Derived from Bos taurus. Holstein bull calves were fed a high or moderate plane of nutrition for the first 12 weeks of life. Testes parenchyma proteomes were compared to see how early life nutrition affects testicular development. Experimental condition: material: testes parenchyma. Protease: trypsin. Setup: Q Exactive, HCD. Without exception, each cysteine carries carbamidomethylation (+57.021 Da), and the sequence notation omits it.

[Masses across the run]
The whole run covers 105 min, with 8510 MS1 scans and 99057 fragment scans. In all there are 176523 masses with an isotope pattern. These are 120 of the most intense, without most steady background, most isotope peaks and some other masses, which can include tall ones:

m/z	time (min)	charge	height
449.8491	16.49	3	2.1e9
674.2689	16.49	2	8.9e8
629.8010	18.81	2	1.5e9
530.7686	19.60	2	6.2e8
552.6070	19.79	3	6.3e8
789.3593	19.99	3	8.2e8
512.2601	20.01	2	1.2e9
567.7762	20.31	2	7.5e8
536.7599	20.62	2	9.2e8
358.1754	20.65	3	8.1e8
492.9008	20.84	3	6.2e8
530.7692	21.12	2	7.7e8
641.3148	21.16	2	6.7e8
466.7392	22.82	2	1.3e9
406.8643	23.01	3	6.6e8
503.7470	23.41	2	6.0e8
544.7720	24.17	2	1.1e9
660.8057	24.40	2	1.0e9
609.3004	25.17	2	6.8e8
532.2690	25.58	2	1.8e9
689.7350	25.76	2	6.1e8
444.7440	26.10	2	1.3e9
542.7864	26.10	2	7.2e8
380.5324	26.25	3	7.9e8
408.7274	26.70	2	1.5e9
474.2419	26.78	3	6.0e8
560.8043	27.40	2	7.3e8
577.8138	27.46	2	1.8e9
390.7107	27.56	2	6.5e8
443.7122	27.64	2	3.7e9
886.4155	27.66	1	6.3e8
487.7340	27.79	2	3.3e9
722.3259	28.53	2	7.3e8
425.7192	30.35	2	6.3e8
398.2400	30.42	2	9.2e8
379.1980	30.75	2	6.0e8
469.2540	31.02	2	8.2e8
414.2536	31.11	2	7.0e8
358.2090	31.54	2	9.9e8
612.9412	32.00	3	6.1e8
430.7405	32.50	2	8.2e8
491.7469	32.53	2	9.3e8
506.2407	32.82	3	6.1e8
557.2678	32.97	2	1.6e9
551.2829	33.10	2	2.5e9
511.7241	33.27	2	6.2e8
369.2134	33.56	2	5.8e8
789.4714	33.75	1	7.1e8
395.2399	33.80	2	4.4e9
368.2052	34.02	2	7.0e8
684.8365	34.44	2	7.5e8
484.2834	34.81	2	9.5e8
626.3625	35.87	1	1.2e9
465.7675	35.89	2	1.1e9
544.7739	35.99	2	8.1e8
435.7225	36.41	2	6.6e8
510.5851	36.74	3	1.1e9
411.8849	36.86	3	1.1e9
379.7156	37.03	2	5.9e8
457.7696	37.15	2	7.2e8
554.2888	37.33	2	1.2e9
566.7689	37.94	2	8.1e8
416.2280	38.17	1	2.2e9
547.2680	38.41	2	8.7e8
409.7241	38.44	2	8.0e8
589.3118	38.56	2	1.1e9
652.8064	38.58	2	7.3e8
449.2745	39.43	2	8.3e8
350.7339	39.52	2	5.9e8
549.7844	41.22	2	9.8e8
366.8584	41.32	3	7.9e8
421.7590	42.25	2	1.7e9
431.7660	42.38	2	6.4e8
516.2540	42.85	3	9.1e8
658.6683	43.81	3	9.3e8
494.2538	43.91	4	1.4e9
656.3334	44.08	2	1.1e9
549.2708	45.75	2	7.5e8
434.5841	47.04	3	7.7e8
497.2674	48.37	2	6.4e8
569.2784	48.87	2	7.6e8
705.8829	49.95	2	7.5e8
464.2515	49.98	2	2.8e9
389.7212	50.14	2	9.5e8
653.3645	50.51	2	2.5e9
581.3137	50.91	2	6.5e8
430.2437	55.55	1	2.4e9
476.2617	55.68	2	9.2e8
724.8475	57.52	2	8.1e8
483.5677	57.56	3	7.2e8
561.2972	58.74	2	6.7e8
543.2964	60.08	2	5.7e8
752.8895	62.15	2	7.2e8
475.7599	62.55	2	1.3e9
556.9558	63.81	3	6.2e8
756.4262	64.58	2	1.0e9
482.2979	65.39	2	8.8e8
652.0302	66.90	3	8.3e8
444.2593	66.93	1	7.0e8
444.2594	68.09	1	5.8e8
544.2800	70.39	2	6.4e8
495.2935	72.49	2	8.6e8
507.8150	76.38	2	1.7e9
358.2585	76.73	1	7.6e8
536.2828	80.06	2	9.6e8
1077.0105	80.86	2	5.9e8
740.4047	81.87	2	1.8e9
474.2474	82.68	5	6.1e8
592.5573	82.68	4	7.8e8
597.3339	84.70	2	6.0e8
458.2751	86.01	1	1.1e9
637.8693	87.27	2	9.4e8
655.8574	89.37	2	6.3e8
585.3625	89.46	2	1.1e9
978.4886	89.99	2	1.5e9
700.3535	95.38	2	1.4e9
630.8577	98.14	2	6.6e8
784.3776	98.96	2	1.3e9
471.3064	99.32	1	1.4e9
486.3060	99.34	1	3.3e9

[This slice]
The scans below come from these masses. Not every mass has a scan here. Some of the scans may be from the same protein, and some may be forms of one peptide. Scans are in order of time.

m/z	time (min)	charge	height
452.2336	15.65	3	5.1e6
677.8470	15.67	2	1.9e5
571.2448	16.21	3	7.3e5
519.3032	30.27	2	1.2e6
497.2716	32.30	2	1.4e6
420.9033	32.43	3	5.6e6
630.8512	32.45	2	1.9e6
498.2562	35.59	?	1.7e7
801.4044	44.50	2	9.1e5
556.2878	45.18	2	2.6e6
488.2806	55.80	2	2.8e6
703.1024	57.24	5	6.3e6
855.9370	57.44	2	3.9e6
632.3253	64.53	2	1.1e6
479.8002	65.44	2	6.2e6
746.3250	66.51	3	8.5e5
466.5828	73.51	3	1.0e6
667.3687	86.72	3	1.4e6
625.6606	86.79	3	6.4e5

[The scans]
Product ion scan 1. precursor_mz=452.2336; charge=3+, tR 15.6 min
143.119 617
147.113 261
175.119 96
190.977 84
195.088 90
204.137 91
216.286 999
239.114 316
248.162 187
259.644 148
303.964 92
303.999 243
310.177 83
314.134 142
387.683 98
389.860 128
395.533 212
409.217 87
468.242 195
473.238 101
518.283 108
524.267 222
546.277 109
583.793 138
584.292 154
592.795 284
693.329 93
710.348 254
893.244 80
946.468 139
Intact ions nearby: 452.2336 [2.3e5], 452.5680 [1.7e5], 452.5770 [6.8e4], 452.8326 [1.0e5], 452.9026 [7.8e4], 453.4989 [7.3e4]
Putative peptide: AVHTHVNQGYTK
Estimated probability: 99%
Next best: none found
Protein: Nipsnap homolog 3A (NIPSNAP3A, G3X6L8)
Labelled peaks: [(143.119, "a2"), (147.113, "y1"), (239.114, "int HT"), (248.162, "y2"), (395.533, "y10+++"), (409.217, "b4"), (468.242, "y4"), (518.283, "a5"), (524.267, "y9++"), (546.277, "b5"), (583.793, "y10-H2O++"), (584.292, "y10-NH3++"), (592.795, "y10++"), (693.329, "y6-NH3"), (710.348, "y6"), (946.468, "y8")]

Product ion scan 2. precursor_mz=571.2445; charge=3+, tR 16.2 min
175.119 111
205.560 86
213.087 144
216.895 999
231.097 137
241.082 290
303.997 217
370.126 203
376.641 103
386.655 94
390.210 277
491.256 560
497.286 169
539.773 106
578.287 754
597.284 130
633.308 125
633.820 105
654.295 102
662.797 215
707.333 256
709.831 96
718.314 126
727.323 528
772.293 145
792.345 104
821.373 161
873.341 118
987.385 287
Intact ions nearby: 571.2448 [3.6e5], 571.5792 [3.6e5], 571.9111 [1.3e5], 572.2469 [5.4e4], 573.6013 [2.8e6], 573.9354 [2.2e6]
Putative peptide: EEEMRDTNESTNTR
Estimated probability: 99%
Next best: none found
Protein: Transmembrane emp24 domain-containing protein 10 (TMED10, Q5E971)
Labelled peaks: [(175.119, "y1"), (231.097, "a2"), (241.082, "b2-H2O"), (370.126, "b3-H2O"), (386.655, "b6-H2O++"), (390.210, "y3"), (491.256, "y4"), (578.287, "y5"), (597.284, "y10++"), (654.295, "y11-NH3++"), (662.797, "y11++"), (707.333, "y6"), (718.314, "y12-H2O++"), (727.323, "y12++"), (772.293, "b6-H2O"), (821.373, "y7"), (873.341, "b7-H2O"), (987.385, "b8-H2O")]

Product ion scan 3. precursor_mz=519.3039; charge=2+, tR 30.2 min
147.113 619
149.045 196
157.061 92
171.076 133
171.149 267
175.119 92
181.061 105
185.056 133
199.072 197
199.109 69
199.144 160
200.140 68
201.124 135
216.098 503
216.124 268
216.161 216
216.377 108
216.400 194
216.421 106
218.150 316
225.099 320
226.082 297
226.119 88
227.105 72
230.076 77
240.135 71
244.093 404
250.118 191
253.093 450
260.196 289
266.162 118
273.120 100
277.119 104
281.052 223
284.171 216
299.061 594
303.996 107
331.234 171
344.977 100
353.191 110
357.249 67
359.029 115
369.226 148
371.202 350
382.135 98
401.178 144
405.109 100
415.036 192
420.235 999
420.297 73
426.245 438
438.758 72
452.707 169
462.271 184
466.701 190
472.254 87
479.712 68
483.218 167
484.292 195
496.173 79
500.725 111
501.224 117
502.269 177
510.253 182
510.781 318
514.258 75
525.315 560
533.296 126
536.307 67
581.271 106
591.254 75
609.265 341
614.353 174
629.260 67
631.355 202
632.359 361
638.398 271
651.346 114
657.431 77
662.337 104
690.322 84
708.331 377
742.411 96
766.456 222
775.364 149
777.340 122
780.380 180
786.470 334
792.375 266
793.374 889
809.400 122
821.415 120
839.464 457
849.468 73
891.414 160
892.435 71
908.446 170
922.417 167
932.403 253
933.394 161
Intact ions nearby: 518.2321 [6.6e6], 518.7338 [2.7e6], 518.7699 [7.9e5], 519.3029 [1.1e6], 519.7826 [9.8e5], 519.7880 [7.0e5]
Putative peptide: VVPQEQPLK
Estimated probability: 99%
Next best: none found
Protein: Thymocyte selection associated family member 2 (THEMIS2, A0AAA9TDF6)
Labelled peaks: [(147.113, "y1"), (171.149, "a2"), (199.144, "b2"), (260.196, "y2"), (357.249, "y3"), (420.235, "y7++"), (614.353, "y5"), (742.411, "y6"), (839.464, "y7")]
Apparently also in the isolation window: DHENIVIAK (2+), giving y2 218.150, b2 253.093, y3 331.234, b3 382.135, b5 609.265, y6 657.431, b6 708.331, y7 786.470, b7 821.415

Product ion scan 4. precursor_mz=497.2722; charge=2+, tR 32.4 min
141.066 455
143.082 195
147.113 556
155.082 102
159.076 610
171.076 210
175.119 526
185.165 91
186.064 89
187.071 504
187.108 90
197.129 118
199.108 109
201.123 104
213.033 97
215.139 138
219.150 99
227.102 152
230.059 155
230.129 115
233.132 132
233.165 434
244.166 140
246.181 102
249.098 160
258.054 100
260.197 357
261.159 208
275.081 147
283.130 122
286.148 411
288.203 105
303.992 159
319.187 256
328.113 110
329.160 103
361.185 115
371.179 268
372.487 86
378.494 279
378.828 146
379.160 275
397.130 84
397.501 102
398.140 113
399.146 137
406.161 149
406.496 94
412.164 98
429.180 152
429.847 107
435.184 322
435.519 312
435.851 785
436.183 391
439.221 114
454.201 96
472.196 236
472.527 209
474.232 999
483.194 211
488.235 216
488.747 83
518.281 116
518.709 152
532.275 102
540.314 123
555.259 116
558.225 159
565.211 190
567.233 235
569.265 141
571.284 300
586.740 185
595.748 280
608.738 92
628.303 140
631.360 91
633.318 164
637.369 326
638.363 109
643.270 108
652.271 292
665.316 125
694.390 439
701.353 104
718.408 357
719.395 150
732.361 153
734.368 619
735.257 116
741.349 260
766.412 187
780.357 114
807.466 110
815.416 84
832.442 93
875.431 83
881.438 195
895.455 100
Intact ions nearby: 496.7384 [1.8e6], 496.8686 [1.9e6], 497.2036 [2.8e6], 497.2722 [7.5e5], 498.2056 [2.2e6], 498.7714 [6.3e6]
Putative peptide: GELGPPQAPK
Estimated probability: 99%
Next best: none found
Protein: Epithelial stromal interaction 1 (EPSTI1, A0AAA9TSQ8)
Labelled peaks: [(147.113, "y1"), (159.076, "a2"), (187.071, "b2"), (244.166, "y2"), (319.187, "y6++"), (540.314, "y5"), (637.369, "y6"), (694.390, "y7"), (732.361, "b8-H2O"), (807.466, "y8")]
Apparently also in the isolation window: IFTTGDVNK (2+), giving b2 261.159, y5 532.275, y6 633.318, b7 734.368, y8 881.438

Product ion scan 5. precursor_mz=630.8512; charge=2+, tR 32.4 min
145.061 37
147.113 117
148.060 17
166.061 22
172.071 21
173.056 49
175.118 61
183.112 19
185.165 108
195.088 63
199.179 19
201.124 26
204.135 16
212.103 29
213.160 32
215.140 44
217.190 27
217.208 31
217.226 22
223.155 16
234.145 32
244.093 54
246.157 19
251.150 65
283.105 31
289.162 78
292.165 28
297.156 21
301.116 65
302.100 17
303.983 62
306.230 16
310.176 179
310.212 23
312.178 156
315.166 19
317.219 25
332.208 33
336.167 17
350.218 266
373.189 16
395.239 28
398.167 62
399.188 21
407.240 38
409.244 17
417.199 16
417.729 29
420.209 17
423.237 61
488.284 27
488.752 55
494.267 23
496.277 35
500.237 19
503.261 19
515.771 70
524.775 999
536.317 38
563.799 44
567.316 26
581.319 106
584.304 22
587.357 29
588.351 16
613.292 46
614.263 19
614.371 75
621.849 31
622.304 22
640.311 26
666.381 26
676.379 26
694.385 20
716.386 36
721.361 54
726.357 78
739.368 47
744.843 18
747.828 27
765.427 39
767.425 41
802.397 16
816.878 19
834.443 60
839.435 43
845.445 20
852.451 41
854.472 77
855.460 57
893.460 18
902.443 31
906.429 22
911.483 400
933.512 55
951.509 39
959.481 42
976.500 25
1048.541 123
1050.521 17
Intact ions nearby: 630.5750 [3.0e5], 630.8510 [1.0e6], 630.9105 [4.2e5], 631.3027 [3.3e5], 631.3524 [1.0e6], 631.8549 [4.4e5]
Putative peptide: VLHGSTVASVYK
Estimated probability: 99%
Next best: none found
Protein: Paraoxonase (PON1, Q2KIW1)
Labelled peaks: [(145.061, "int GS"), (147.113, "y1"), (183.112, "int TV-H2O"), (185.165, "a2"), (195.088, "int HG"), (201.124, "int TV"), (213.160, "b2"), (223.155, "int LH-CO"), (251.150, "int LH"), (289.162, "b6-H2O++"), (292.165, "y2-H2O"), (310.176, "y2"), (332.208, "b3-H2O"), (350.218, "b3"), (407.240, "b4"), (409.244, "y3"), (417.729, "b9-H2O++"), (494.267, "b5"), (496.277, "y4"), (515.771, "y10-H2O++"), (524.775, "y10++"), (567.316, "y5"), (581.319, "y11++"), (621.849, "p-H2O++"), (666.381, "y6"), (676.379, "b7-H2O"), (694.385, "b7"), (765.427, "b8"), (767.425, "y7"), (834.443, "b9-H2O"), (852.451, "b9"), (854.472, "y8"), (893.460, "y9-H2O"), (911.483, "y9"), (933.512, "b10-H2O"), (1048.541, "y10")]
Apparently also in the isolation window: VSVHIIEGDHR (2+), giving y1 175.118, y2 312.178, b4 423.237, b5 536.317, y6 726.357, y7 839.435, y8 976.500

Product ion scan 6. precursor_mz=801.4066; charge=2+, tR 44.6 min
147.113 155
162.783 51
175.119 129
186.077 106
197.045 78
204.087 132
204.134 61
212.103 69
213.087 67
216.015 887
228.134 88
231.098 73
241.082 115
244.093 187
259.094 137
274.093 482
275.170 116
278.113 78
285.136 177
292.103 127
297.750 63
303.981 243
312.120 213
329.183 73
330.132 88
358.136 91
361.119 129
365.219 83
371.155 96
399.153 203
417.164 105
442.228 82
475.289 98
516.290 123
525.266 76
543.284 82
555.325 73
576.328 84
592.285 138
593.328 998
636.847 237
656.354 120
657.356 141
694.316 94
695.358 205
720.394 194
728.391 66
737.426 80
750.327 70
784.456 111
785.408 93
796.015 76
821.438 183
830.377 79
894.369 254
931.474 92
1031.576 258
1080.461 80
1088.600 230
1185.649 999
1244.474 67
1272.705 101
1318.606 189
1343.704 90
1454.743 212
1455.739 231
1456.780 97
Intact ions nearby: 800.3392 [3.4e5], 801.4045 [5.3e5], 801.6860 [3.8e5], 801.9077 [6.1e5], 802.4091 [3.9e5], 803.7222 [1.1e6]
Putative peptide: EEASPGPLTSSTGIAGK
Estimated probability: 99%
Next best: none found
Protein: Synergin gamma (SYNRG, F1MI41)
Labelled peaks: [(147.113, "y1"), (204.134, "y2"), (231.098, "a2"), (241.082, "b2-H2O"), (259.094, "b2"), (275.170, "y3"), (312.120, "b3-H2O"), (330.132, "b3"), (365.219, "int PGPL"), (399.153, "b4-H2O"), (417.164, "b4"), (516.290, "y11++"), (593.328, "y13++"), (636.847, "y14++"), (720.394, "y8"), (821.438, "y9"), (1031.576, "y11"), (1088.600, "y12"), (1185.649, "y13"), (1343.704, "y15"), (1454.743, "y16-H2O"), (1455.739, "y16-NH3")]

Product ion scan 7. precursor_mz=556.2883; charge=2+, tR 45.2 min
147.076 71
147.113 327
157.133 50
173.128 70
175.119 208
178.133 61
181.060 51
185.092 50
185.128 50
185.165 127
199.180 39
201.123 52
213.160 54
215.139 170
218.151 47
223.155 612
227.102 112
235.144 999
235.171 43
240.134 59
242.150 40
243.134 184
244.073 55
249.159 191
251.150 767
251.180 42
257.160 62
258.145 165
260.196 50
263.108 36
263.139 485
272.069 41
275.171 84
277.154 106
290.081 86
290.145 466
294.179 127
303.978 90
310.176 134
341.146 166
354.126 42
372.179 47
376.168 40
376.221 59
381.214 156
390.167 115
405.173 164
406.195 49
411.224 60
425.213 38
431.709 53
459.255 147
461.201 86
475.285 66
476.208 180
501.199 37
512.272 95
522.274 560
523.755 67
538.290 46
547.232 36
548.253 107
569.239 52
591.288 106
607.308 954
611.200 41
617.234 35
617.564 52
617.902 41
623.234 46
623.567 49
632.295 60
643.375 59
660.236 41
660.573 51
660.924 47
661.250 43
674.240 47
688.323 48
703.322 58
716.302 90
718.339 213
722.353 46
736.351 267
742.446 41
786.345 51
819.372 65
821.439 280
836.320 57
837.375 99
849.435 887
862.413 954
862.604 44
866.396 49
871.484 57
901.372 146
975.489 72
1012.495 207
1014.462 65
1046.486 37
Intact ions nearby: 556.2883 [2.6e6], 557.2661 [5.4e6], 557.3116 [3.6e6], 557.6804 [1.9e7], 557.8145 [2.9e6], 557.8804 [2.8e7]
Putative peptide: VYLEPEYAK
Estimated probability: 99%
Next best: none found
Protein: MOB kinase activator 2 (MOB2, F1N180)
Labelled peaks: [(147.113, "y1"), (201.123, "y2-NH3"), (218.151, "y2"), (235.144, "a2"), (263.139, "b2"), (376.221, "b3"), (381.214, "y3"), (390.167, "int PEY"), (406.195, "int YLE"), (461.201, "int PEYA"), (607.308, "y5"), (718.339, "y6-H2O"), (736.351, "y6"), (849.435, "y7"), (1012.495, "y8")]

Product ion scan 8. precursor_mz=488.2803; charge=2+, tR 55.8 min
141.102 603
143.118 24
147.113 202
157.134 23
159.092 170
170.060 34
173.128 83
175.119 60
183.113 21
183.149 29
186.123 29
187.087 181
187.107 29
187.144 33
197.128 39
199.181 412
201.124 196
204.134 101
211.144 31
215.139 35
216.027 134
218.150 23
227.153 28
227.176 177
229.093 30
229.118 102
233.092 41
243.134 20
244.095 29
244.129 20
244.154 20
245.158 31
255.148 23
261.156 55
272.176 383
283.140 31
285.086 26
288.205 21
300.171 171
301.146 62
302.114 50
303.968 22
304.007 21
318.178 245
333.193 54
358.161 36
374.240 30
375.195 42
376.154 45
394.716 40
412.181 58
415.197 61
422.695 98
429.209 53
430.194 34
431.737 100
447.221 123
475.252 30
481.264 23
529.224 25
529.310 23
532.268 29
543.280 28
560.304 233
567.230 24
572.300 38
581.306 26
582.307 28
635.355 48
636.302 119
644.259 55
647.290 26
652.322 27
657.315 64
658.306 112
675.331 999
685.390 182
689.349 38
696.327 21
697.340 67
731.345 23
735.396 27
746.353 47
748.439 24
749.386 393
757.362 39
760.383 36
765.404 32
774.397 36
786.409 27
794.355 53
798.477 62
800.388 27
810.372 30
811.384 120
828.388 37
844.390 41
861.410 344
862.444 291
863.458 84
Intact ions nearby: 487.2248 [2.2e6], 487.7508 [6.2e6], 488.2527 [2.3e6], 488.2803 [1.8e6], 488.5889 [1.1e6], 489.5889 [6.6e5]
Putative peptide: ILLM[Oxidation]DLNK
Estimated probability: 98%
Next best: none found
Protein: Paraoxonase (PON1, Q2KIW1)
Labelled peaks: [(147.113, "y1"), (199.181, "a2"), (227.176, "b2"), (244.129, "y2-NH3"), (261.156, "y2"), (374.240, "y3"), (375.195, "y6++"), (431.737, "y7++"), (572.300, "y5-CH4SO"), (636.302, "y5"), (685.390, "y6-CH4SO"), (749.386, "y6"), (798.477, "y7-CH4SO")]
Apparently also in the isolation window: LWDLENGK (2+), giving y2 204.134, b2 300.171, y3 318.178, b3 415.197, y4 447.221, y5 560.304, y6 675.331, b7 828.388, y7 861.410

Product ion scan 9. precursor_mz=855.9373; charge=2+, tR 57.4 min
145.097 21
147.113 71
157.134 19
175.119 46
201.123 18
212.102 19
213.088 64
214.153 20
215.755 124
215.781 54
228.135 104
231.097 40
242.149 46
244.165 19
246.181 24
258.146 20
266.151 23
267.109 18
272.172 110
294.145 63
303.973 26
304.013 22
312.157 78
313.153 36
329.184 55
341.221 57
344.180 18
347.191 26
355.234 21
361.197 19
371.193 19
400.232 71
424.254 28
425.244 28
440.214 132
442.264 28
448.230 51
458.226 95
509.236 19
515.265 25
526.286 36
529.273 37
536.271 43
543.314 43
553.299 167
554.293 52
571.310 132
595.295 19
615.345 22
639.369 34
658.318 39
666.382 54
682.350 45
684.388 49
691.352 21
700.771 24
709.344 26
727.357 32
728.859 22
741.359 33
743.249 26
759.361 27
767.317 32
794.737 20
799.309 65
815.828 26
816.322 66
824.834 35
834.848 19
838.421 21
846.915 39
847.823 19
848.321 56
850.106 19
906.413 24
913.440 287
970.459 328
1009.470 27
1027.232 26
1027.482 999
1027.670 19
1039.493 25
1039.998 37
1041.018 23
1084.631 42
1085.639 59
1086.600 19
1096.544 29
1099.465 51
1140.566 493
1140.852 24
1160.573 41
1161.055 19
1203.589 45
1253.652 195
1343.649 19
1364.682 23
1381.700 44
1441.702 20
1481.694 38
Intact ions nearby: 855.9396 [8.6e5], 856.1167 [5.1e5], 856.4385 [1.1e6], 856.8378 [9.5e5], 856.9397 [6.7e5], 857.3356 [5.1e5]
Putative peptide: ETVQLLGGPGTEEGAPR
Estimated probability: 99%
Next best: none found
Protein: (3R)-3-hydroxyacyl-CoA dehydrogenase (HSD17B8, A0AAF6DLJ3)
Labelled peaks: [(175.119, "y1"), (201.123, "int TV"), (212.102, "int GGP"), (213.088, "b2-H2O"), (214.153, "int QL-CO"), (228.135, "int VQ"), (231.097, "b2"), (242.149, "int QL"), (272.172, "y2"), (312.157, "b3-H2O"), (313.153, "int GPGT"), (329.184, "int TVQ"), (341.221, "int VQL"), (355.234, "int QLL"), (400.232, "y4"), (440.214, "b4-H2O"), (442.264, "int TVQL"), (458.226, "b4"), (529.273, "y5"), (543.314, "a5"), (553.299, "b5-H2O"), (571.310, "b5"), (658.318, "y6"), (666.382, "b6-H2O"), (682.350, "y14-H2O++"), (684.388, "b6"), (691.352, "y14++"), (741.359, "y7-H2O"), (759.361, "y7"), (913.440, "y9"), (970.459, "y10"), (1009.470, "y11-H2O"), (1027.482, "y11"), (1140.566, "y12"), (1253.652, "y13"), (1364.682, "y14-NH3"), (1381.700, "y14")]

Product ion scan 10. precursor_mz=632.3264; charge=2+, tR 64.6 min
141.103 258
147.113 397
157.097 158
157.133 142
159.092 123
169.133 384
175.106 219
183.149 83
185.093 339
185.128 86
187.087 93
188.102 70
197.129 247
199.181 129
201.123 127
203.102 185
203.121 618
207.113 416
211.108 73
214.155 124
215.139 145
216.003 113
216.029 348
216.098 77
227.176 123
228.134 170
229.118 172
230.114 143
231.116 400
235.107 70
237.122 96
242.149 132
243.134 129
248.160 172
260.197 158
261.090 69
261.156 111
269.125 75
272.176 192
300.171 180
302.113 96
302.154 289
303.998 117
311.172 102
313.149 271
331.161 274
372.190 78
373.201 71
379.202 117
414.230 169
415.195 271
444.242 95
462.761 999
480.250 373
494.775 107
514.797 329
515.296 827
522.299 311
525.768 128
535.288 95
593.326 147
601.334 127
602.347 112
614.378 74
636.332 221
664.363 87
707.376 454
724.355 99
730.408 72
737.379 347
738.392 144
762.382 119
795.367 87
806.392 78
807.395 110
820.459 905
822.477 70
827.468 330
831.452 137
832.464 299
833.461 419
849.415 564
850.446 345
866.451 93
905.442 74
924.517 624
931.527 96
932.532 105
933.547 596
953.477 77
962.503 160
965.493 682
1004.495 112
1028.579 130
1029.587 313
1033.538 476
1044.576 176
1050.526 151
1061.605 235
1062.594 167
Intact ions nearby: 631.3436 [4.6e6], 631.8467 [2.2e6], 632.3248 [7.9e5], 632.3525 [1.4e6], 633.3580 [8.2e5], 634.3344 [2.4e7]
Putative peptide: MVAISCAGDVLK
Estimated probability: 90%
Next best: none found
Protein: Proteasome adapter and scaffold protein ECM29 (ECPAS, A0A3Q1MHX1)
Labelled peaks: [(147.113, "y1"), (203.121, "a2"), (231.116, "b2"), (260.197, "y2"), (302.154, "b3"), (602.347, "y6"), (762.382, "y7"), (849.415, "y8"), (962.503, "y9"), (1033.538, "y10")]
Apparently also in the isolation window: LWDLTTGTTTR (2+), giving b2 300.171, b3 415.195, y5 535.288, y6 636.332, y7 737.379, y9 965.493

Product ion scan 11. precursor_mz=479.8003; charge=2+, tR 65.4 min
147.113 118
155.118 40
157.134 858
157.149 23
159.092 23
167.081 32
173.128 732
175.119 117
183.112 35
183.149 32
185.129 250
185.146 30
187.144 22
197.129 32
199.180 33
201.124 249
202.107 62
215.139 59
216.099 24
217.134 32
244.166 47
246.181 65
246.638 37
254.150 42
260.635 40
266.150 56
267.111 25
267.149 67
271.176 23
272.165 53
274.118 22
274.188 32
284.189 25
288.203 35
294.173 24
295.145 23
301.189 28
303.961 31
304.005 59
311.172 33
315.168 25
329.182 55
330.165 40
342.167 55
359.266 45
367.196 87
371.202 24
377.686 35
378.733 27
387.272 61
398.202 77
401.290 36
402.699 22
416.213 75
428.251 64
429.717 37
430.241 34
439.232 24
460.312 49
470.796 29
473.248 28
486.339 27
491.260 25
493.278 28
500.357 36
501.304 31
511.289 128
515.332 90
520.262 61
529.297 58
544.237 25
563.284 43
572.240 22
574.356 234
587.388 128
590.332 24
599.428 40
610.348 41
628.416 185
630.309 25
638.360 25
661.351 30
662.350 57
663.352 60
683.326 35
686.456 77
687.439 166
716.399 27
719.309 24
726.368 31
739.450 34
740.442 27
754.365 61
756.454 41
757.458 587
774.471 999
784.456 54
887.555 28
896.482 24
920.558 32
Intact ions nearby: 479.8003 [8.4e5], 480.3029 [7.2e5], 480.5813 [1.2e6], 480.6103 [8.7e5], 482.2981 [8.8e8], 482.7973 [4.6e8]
Putative peptide: ALSINTLVK
Estimated probability: 99%
Next best: none found
Protein: Proteasome adapter and scaffold protein ECM29 (ECPAS, A0A3Q1MHX1)
Labelled peaks: [(147.113, "y1"), (157.134, "a2"), (173.128, "int LS-CO"), (183.112, "int LS-H2O"), (185.129, "b2"), (187.144, "int TL-CO"), (197.129, "int TL-H2O"), (201.124, "int LS"), (215.139, "int TL"), (216.099, "int NT"), (244.166, "a3"), (246.181, "y2"), (254.150, "b3-H2O"), (311.172, "int INT-H2O"), (315.168, "int SIN"), (329.182, "int INT"), (359.266, "y3"), (378.733, "y7-H2O++"), (416.213, "int SINT"), (428.251, "int LSIN"), (460.312, "y4"), (470.796, "p-H2O++"), (574.356, "y5"), (687.439, "y6"), (756.454, "y7-H2O"), (774.471, "y7"), (887.555, "y8")]
Apparently also in the isolation window: RHPEYAVSVLLR (3+), giving y1 175.119, y2 288.203, y3 401.290, y4 500.357, b4 520.262, y5 587.388, b5 683.326, y6 686.456, b6 754.365, y8 920.558

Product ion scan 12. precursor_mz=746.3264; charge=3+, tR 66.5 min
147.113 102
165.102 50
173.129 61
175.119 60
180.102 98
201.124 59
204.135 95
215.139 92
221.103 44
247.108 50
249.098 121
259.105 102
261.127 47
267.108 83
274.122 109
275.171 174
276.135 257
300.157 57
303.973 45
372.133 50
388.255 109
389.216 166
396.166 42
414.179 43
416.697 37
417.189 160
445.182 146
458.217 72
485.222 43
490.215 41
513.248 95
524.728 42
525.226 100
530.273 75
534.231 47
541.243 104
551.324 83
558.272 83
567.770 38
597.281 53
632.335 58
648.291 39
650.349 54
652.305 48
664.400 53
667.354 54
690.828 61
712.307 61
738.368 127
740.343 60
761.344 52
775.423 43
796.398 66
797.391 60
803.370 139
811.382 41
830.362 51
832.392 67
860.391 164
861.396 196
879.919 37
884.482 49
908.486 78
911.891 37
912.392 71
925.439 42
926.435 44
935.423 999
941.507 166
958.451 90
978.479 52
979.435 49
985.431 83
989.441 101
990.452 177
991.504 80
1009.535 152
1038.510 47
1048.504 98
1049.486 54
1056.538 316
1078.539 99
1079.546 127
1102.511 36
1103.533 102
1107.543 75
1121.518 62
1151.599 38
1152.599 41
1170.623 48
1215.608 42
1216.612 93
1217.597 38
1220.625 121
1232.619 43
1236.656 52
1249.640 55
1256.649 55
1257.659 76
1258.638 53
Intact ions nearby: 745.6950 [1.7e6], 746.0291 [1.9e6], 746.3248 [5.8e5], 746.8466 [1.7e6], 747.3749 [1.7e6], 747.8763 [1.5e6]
Putative peptide: EHFYATNDHYFVDQYMR picked at isotope +1
Estimated probability: 90%
Next best: none found
Protein: Paraoxonase (PON1, Q2KIW1)
Labelled peaks: [(175.119, "y1"), (249.098, "b2-H2O"), (267.108, "b2"), (396.166, "b3-H2O"), (414.179, "b3"), (597.281, "y4"), (712.307, "y5"), (811.382, "y6"), (830.362, "y13++"), (911.891, "y14++"), (912.392, "y14++ isotope"), (958.451, "y7"), (985.431, "y15++"), (1121.518, "y8")]

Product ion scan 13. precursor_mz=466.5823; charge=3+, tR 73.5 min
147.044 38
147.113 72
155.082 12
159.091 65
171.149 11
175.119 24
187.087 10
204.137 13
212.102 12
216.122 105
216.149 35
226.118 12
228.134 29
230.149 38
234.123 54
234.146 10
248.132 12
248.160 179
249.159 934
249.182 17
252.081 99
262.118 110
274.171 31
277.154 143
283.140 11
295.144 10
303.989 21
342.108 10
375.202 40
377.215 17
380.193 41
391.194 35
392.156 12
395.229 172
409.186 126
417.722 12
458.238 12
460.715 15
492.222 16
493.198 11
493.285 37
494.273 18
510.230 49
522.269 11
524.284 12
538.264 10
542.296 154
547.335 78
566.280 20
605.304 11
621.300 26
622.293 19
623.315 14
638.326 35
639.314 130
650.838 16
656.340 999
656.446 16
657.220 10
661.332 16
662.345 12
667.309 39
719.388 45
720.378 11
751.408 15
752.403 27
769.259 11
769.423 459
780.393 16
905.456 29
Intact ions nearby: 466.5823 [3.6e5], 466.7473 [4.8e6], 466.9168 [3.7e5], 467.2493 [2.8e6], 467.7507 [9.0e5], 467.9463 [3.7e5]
Putative peptide: PGGPALWGDPFKR
Estimated probability: 75%
Next best: none of these, 25%
Protein: Nipsnap homolog 3A (NIPSNAP3A, G3X6L8), if the peptide is right
Labelled peaks: [(155.082, "b2"), (159.091, "Imm-W"), (175.119, "y1"), (212.102, "b3"), (274.171, "y4++"), (380.193, "b5"), (493.285, "b6"), (547.335, "y4"), (650.838, "y12++"), (719.388, "y6"), (905.456, "y7")]

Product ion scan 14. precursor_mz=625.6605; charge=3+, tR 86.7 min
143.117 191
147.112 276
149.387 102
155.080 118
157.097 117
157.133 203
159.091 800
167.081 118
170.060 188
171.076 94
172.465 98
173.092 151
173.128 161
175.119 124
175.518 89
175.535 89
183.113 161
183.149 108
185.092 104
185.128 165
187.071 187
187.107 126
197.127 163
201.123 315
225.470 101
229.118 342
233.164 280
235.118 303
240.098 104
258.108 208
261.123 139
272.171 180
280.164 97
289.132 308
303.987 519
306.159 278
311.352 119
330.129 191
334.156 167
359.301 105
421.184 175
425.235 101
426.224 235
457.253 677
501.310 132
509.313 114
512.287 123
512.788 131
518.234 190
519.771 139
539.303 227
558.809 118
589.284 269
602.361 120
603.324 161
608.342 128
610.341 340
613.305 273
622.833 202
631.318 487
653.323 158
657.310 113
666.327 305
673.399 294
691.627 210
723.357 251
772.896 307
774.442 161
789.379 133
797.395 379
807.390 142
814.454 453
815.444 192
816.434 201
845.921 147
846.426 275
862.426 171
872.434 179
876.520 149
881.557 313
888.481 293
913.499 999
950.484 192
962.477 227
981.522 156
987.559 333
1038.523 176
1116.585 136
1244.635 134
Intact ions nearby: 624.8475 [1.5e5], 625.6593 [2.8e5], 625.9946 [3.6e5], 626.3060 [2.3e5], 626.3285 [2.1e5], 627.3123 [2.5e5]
Putative peptide: HPADPLPSFPGLQLEEK
Estimated probability: 99%
Next best: none found
Protein: Thymocyte selection associated family member 2 (THEMIS2, A0AAA9TDF6)
Labelled peaks: [(147.112, "y1"), (235.118, "b2"), (306.159, "b3"), (421.184, "b4"), (457.253, "y8++"), (518.234, "b5"), (603.324, "a6"), (613.305, "b6-H2O"), (622.833, "y11++"), (631.318, "b6"), (797.395, "b8-H2O"), (816.434, "y7"), (913.499, "y8"), (962.477, "b9"), (1244.635, "y11")]

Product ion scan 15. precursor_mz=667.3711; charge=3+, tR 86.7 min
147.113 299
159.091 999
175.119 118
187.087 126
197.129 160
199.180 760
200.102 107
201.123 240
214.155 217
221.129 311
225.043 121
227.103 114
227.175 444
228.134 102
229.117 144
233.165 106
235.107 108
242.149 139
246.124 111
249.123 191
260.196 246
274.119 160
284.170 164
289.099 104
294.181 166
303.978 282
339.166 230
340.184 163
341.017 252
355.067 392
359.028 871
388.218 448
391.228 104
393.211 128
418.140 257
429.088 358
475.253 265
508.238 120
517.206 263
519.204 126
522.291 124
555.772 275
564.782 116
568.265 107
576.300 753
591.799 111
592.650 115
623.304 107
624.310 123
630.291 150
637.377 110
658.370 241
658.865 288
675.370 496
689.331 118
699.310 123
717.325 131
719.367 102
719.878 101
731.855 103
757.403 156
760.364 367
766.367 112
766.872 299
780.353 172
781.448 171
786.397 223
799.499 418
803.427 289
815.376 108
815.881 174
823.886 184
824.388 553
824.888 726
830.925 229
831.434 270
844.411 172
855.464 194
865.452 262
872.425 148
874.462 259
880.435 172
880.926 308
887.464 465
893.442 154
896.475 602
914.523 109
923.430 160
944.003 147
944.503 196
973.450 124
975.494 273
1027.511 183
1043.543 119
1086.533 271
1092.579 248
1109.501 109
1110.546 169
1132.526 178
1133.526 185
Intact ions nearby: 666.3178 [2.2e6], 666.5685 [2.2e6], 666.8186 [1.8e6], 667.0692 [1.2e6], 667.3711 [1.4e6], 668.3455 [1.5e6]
Compared with scan 8, this peptide measures about 1024.55 Da heavier. Recurring here: scan 8's b2 and y1. Shifted by that mass, divided by the ion's charge: scan 8's y6++ to 887.464 (y15++ here), y7++ to 944.003 (y16++ here).
Putative peptide: ILLM[Oxidation]DLNKEDPTVLELK
Estimated probability: 90%
Next best: none found
Protein: Paraoxonase (PON1, Q2KIW1)
Labelled peaks: [(147.113, "y1"), (199.180, "a2"), (227.175, "b2"), (260.196, "y2"), (522.291, "y9++"), (757.403, "y13++"), (799.499, "y7"), (830.925, "y14++"), (831.434, "y14++ isotope"), (855.464, "y15-CH4SO++"), (887.464, "y15++"), (914.523, "y8"), (944.003, "y16++"), (944.503, "y16++ isotope"), (1043.543, "y9")]
Apparently also in the isolation window: IPEISIQDMTAQVTSPSGK (3+), giving b3 340.184, y4 388.218, y5 475.253, y6 576.300, y7 675.370, b7 781.448, y8 803.427, y9 874.462, b8 896.475, b9 1027.511

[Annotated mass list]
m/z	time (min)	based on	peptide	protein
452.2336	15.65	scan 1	AVHTHVNQGYTK	NIPSNAP3A
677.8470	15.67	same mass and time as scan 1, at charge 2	AVHTHVNQGYTK	NIPSNAP3A
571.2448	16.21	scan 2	EEEMRDTNESTNTR	TMED10
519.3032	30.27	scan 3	VVPQEQPLK	THEMIS2
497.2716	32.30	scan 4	GELGPPQAPK	EPSTI1
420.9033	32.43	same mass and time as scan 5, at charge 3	VLHGSTVASVYK	PON1
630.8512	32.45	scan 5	VLHGSTVASVYK	PON1
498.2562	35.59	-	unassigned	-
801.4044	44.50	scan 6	EEASPGPLTSSTGIAGK	SYNRG
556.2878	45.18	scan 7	VYLEPEYAK	MOB2
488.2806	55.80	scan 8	ILLM[Oxidation]DLNK	PON1
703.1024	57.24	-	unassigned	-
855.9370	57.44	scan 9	ETVQLLGGPGTEEGAPR	HSD17B8
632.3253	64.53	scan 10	MVAISCAGDVLK	ECPAS
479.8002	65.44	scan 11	ALSINTLVK	ECPAS
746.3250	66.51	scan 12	EHFYATNDHYFVDQYMR picked at isotope +1	PON1
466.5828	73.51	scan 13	PGGPALWGDPFKR (uncertain)	NIPSNAP3A, if the peptide is right
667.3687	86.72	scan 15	ILLM[Oxidation]DLNKEDPTVLELK	PON1
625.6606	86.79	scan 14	HPADPLPSFPGLQLEEK	THEMIS2

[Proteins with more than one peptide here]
- Scans 3 and 14: 2 peptides of Thymocyte selection associated family member 2 (THEMIS2, A0AAA9TDF6). These scans cover residues 123-131 and 463-479 of its 642 residues.
- Scans 5, 8, 12 and 15: 4 peptides of Paraoxonase (PON1, Q2KIW1). These scans cover residues 85-101, 176-192 and 327-338 of its 355 residues.
- Scans 10 and 11: 2 peptides of Proteasome adapter and scaffold protein ECM29 (ECPAS, A0A3Q1MHX1). These scans cover residues 1287-1295 and 1648-1659 of its 1860 residues.